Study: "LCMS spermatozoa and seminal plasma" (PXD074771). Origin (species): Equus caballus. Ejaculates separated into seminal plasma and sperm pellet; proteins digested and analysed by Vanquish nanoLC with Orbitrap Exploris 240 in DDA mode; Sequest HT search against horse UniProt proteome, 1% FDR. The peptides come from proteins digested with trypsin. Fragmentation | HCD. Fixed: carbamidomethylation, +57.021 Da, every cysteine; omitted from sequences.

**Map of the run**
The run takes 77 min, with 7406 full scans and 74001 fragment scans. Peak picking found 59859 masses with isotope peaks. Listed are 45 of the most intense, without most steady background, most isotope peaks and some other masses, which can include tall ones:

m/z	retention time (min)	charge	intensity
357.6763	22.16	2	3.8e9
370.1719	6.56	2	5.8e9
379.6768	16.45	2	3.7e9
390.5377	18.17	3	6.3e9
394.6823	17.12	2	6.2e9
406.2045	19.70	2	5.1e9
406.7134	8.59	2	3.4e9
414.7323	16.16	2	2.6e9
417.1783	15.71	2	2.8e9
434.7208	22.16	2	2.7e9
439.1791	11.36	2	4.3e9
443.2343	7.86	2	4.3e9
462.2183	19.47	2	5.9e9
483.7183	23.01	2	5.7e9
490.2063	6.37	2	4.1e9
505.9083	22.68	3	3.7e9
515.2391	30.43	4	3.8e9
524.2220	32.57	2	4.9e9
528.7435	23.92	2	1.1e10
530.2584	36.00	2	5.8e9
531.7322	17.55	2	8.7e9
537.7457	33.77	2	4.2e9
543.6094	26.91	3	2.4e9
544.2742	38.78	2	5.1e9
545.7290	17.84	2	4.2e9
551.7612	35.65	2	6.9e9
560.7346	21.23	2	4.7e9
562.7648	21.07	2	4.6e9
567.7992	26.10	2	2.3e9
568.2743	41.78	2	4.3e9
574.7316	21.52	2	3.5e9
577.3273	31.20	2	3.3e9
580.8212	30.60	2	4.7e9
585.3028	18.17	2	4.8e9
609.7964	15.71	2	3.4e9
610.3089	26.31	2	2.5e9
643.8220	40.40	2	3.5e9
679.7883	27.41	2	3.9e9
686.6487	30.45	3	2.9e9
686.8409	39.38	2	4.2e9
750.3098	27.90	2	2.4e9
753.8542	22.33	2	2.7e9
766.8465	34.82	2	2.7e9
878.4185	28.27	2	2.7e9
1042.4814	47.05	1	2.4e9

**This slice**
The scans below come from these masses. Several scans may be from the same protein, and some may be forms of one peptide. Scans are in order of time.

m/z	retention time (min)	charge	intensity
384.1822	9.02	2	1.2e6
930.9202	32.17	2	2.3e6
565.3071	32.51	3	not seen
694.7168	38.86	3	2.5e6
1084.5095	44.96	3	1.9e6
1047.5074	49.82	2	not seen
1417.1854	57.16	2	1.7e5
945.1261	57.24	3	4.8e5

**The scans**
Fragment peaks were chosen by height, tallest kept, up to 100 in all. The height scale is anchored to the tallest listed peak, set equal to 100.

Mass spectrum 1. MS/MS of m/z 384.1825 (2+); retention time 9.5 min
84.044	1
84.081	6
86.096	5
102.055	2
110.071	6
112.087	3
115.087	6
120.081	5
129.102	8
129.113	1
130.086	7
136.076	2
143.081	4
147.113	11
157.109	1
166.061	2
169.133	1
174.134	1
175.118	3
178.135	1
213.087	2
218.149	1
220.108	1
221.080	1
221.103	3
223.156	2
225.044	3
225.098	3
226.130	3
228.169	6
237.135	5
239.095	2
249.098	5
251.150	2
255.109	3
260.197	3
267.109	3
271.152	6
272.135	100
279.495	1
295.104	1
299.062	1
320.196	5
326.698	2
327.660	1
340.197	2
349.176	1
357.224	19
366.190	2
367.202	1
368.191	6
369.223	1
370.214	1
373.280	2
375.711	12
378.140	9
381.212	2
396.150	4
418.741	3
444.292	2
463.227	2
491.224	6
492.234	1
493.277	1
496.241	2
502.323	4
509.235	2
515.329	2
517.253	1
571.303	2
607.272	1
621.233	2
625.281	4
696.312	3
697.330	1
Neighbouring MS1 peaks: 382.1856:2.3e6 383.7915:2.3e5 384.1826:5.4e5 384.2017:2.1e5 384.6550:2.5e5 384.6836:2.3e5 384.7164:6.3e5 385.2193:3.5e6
Possible identities: not identified

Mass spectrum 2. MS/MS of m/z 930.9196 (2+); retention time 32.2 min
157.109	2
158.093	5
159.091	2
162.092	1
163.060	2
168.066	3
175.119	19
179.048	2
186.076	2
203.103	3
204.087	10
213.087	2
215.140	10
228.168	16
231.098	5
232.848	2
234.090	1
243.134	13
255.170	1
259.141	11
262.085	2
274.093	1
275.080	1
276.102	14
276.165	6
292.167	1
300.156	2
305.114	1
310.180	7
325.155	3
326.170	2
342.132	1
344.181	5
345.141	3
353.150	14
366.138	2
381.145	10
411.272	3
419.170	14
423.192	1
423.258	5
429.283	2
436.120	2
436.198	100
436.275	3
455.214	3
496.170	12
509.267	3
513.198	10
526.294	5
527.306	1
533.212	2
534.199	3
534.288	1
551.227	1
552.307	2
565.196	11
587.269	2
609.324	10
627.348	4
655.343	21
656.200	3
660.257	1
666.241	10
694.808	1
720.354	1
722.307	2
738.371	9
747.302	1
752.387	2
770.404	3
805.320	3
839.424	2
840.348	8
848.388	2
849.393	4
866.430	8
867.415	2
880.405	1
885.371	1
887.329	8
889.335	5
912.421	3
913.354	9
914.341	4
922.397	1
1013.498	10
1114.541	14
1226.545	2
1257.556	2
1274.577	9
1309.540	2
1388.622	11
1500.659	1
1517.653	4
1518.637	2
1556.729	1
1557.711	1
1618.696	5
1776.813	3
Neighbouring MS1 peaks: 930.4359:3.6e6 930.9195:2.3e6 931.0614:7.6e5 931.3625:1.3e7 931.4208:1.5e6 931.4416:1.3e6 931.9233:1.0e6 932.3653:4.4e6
Possible identities:
1) LETENCTFQEGELYK: almost certain
From: Cystatin-11 (CST11, F6W8F4)
Matched peaks: {"y2+": 310.180, "y3+": 423.258, "y4+": 552.307, "y5+": 609.324, "y6+": 738.371, "y7+": 866.430, "y8+": 1013.498, "y9+": 1114.541, "y10+": 1274.577, "y11+": 1388.622, "y11++": 694.808, "y12+": 1517.653, "y13+": 1618.696, "b2+": 243.134, "b3+": 344.181, "b5+": 587.269, "b6+": 747.302, "b11+": 1309.540, "y2-H2O+": 292.167, "y4-H2O+": 534.288, "y6-H2O+": 720.354, "y7-NH3+": 849.393, "y10-NH3+": 1257.556, "y12-NH3+": 1500.659, "b3-H2O+": 326.170, "b4-H2O+": 455.214, "a2+": 215.140, "precursor-NH3++": 922.397, "int(GEL)": 300.156, "int(TEN)": 345.141}

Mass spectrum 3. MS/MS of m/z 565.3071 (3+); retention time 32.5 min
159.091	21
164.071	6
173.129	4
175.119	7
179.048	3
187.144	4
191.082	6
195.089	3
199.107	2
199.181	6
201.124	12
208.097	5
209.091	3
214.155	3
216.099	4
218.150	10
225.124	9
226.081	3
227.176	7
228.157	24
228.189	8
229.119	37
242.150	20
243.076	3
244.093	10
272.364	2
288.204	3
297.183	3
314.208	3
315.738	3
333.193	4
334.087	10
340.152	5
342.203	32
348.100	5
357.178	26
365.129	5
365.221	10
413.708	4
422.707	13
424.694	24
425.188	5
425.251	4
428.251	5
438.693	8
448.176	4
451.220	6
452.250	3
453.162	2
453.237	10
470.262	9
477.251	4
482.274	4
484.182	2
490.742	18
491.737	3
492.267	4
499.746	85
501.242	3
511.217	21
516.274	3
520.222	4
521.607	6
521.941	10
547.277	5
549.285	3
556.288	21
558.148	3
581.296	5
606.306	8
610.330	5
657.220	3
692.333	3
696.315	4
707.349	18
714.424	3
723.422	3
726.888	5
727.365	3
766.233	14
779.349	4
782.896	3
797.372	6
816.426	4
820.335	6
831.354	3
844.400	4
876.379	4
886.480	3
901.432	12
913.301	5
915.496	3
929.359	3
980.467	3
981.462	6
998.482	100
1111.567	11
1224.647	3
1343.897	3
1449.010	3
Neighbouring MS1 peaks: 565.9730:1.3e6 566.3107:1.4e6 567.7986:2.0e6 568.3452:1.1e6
Possible identities:
1) IQDLLLPGHTCALSR: almost certain
From: ADAM metallopeptidase domain 15 (ADAM15, A0A5F5PT72)
Matched peaks: {"y1+": 175.119, "y5+": 606.306, "y6+": 707.349, "y7+": 844.400, "y7++": 422.707, "y8+": 901.432, "y8++": 451.220, "y9+": 998.482, "y9++": 499.746, "y10+": 1111.567, "y10++": 556.288, "y11+": 1224.647, "y13++": 726.888, "b2+": 242.150, "b3+": 357.178, "b4+": 470.262, "y7-H2O++": 413.708, "y9-H2O+": 980.467, "y9-NH3+": 981.462, "y9-H2O++": 490.742, "y10-H2O++": 547.277, "b2-NH3+": 225.124, "b3-NH3+": 340.152, "b4-H2O+": 452.250, "b4-NH3+": 453.237, "a2+": 214.155, "int(LS-CO)": 173.129, "int(GH)": 195.089, "int(LL-CO)": 199.181, "int(LS)": 201.124, "int(QD-CO)": 216.099, "int(LL)": 227.176, "int(DL)": 229.119, "int(QD)": 244.093, "int(DLL)": 342.203}

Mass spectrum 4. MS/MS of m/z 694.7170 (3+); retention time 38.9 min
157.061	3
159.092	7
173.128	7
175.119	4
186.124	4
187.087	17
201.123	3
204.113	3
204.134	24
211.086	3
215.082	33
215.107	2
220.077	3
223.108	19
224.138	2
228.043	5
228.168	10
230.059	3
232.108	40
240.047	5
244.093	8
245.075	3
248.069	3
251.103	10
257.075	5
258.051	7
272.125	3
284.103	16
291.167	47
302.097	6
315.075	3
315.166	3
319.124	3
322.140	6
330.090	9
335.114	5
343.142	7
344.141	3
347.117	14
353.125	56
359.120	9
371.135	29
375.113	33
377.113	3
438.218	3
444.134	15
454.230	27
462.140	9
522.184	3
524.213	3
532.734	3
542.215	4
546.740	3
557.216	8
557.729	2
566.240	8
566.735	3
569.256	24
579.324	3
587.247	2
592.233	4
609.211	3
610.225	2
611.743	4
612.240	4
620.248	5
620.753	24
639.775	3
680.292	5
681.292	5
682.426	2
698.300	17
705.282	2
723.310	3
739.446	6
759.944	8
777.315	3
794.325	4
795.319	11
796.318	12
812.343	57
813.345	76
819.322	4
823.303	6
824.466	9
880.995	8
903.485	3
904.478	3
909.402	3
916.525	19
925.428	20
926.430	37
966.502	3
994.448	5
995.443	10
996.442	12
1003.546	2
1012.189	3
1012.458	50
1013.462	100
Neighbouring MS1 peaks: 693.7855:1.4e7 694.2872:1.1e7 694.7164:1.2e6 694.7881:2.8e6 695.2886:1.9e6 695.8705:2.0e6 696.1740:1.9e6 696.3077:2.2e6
Possible identities:
1) SYALELRPGDLQGPPIISR: highly likely
From: ADAM metallopeptidase domain 15 (ADAM15, A0A5F5PT72)
Matched peaks: {"y1+": 175.119, "y6+": 682.426, "y7+": 739.446, "y14++": 759.944, "y15++": 824.466, "y17++": 916.525, "b2+": 251.103, "b3+": 322.140, "a2+": 223.108}

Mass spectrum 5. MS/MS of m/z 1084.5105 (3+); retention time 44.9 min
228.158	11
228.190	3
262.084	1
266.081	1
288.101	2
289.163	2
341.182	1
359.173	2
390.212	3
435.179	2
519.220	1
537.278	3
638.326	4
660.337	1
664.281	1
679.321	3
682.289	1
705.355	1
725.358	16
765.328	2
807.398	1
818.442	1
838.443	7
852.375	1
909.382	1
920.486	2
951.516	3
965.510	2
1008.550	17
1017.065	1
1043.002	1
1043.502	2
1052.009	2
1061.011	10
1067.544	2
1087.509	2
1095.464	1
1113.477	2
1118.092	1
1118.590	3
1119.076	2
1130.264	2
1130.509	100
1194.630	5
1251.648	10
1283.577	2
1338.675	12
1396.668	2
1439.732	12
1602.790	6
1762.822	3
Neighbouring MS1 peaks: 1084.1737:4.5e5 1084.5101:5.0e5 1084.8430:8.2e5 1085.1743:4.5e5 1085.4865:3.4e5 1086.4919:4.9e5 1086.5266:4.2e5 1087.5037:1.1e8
Possible identities: no peptide assigned

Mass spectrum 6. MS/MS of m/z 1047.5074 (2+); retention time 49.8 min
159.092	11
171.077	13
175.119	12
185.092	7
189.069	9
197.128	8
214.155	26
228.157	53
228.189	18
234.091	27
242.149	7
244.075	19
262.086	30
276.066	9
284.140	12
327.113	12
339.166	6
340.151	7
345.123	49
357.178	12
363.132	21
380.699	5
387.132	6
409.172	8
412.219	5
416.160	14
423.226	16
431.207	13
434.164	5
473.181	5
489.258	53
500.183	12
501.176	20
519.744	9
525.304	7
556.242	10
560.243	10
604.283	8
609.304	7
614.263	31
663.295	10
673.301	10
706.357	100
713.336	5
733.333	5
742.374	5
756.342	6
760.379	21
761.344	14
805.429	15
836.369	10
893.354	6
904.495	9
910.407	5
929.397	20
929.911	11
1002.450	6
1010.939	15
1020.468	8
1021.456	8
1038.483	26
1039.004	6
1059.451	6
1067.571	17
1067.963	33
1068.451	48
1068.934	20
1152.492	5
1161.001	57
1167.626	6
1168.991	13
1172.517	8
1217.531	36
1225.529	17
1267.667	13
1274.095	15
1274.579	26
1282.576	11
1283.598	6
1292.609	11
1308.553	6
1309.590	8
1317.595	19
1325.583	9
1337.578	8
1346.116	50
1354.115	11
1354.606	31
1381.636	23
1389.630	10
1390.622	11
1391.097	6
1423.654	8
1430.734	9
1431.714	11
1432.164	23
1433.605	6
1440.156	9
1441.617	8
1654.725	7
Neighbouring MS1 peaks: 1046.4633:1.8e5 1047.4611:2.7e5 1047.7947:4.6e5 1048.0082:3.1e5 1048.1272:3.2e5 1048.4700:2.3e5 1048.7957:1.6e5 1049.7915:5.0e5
Possible identities:
1) QIDCFYTVYVVPWFEK: almost certain
From: Cystatin-11 (CST11, F6W8F4)
Matched peaks: {"y3+": 423.226, "y4+": 609.304, "y5+": 706.357, "y6+": 805.429, "y7+": 904.495, "y8+": 1067.571, "y10+": 1267.667, "y11+": 1430.734, "b2+": 242.149, "b3+": 357.178, "b3-H2O+": 339.166, "b3-NH3+": 340.151, "b4-NH3+": 500.183, "b9-H2O+": 1172.517, "a2+": 214.155, "precursor-NH3++": 1039.004, "imm W": 159.092}

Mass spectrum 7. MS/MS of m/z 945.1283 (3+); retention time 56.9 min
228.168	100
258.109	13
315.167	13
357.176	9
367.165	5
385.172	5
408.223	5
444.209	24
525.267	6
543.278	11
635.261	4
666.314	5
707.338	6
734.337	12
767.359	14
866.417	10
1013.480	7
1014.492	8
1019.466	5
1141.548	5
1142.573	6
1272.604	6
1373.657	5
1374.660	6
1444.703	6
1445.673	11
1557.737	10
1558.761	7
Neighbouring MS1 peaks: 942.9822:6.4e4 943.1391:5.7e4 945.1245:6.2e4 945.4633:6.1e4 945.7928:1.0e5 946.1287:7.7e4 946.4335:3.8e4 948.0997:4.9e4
Possible identities:
1) SVQEVPASESYVIATMQFVTEEFNK: almost certain
From: Cystatin-11 (CST11, F6W8F4)
Matched peaks: {"y3+": 408.223, "y5+": 666.314, "y6+": 767.359, "y7+": 866.417, "y8+": 1013.480, "y9+": 1141.548, "y10+": 1272.604, "y11+": 1373.657, "y12+": 1444.703, "y13+": 1557.737, "b3+": 315.167, "b4+": 444.209, "b5+": 543.278, "b10+": 1014.492, "b5-H2O+": 525.267, "int(QE)": 258.109, "int(VQE)": 357.176, "int(PASE)": 385.172, "y11+ 13C": 1374.660}

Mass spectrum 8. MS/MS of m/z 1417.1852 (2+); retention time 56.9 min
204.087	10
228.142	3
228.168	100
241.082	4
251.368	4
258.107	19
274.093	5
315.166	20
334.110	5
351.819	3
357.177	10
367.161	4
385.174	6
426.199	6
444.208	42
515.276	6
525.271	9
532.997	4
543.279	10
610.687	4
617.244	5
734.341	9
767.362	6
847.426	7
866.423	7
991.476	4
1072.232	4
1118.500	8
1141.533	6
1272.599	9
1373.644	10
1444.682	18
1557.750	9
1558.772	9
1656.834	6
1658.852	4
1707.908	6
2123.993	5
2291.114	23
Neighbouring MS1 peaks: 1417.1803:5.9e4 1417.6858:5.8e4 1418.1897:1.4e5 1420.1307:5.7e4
The same neutral mass as scan 7, at another charge and at about the same time. Shared peaks include that scan's b4+, b5+, y6+, y7+, y10+, y11+, y12+ and y13+.
Possible identities:
1) SVQEVPASESYVIATMQFVTEEFNK: highly likely
From: Cystatin-11 (CST11, F6W8F4)
Matched peaks: {"y6+": 767.362, "y7+": 866.423, "y10+": 1272.599, "y11+": 1373.644, "y12+": 1444.682, "y13+": 1557.750, "y14+": 1656.834, "y20+": 2291.114, "b3+": 315.166, "b4+": 444.208, "b5+": 543.279, "b4-H2O+": 426.199, "b5-H2O+": 525.271, "int(QE)": 258.107, "int(VQE)": 357.177, "int(PASE)": 385.174}

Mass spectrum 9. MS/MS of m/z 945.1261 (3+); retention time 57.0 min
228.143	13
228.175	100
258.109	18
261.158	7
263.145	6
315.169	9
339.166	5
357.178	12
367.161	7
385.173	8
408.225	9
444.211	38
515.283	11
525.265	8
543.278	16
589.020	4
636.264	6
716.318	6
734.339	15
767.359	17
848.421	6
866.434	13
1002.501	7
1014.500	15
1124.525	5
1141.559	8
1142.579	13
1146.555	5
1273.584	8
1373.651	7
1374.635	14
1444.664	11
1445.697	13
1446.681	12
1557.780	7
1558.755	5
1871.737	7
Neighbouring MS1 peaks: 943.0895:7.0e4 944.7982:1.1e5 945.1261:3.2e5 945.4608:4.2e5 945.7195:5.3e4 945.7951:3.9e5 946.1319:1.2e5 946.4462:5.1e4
The same neutral mass as scan 8, at another charge and at about the same time. The peaks in common include scan 8's b3+, b4+, b5+, y6+, y7+, y11+, y12+ and y13+.
Possible identities:
1) SVQEVPASESYVIATMQFVTEEFNK: highly likely
From: Cystatin-11 (CST11, F6W8F4)
Matched peaks: {"y2+": 261.158, "y3+": 408.225, "y6+": 767.359, "y7+": 866.434, "y9+": 1141.559, "y11+": 1373.651, "y12+": 1444.664, "y13+": 1557.780, "b3+": 315.169, "b4+": 444.211, "b5+": 543.278, "y7-H2O+": 848.421, "y9-NH3+": 1124.525, "b5-H2O+": 525.265, "a5+": 515.283, "int(VQE-H2O)": 339.166, "int(VQE)": 357.178, "int(PASE)": 385.173}

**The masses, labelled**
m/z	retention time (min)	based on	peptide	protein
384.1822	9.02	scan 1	no label	-
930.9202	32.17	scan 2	LETENCTFQEGELYK	CST11
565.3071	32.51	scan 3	IQDLLLPGHTCALSR	ADAM15
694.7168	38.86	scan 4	SYALELRPGDLQGPPIISR	ADAM15
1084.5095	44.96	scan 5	no label	-
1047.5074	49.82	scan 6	QIDCFYTVYVVPWFEK	CST11
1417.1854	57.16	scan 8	SVQEVPASESYVIATMQFVTEEFNK	CST11
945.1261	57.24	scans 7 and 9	SVQEVPASESYVIATMQFVTEEFNK	CST11

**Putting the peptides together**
- Scans 2, 6, 7, 8 and 9: 3 peptides of Cystatin-11 (CST11, F6W8F4). These scans cover residues 33-57 and 97-127 of its 138 residues.
- Scans 3 and 4: 2 peptides of ADAM metallopeptidase domain 15 (ADAM15, A0A5F5PT72). These scans cover residues 147-180 of its 855 residues.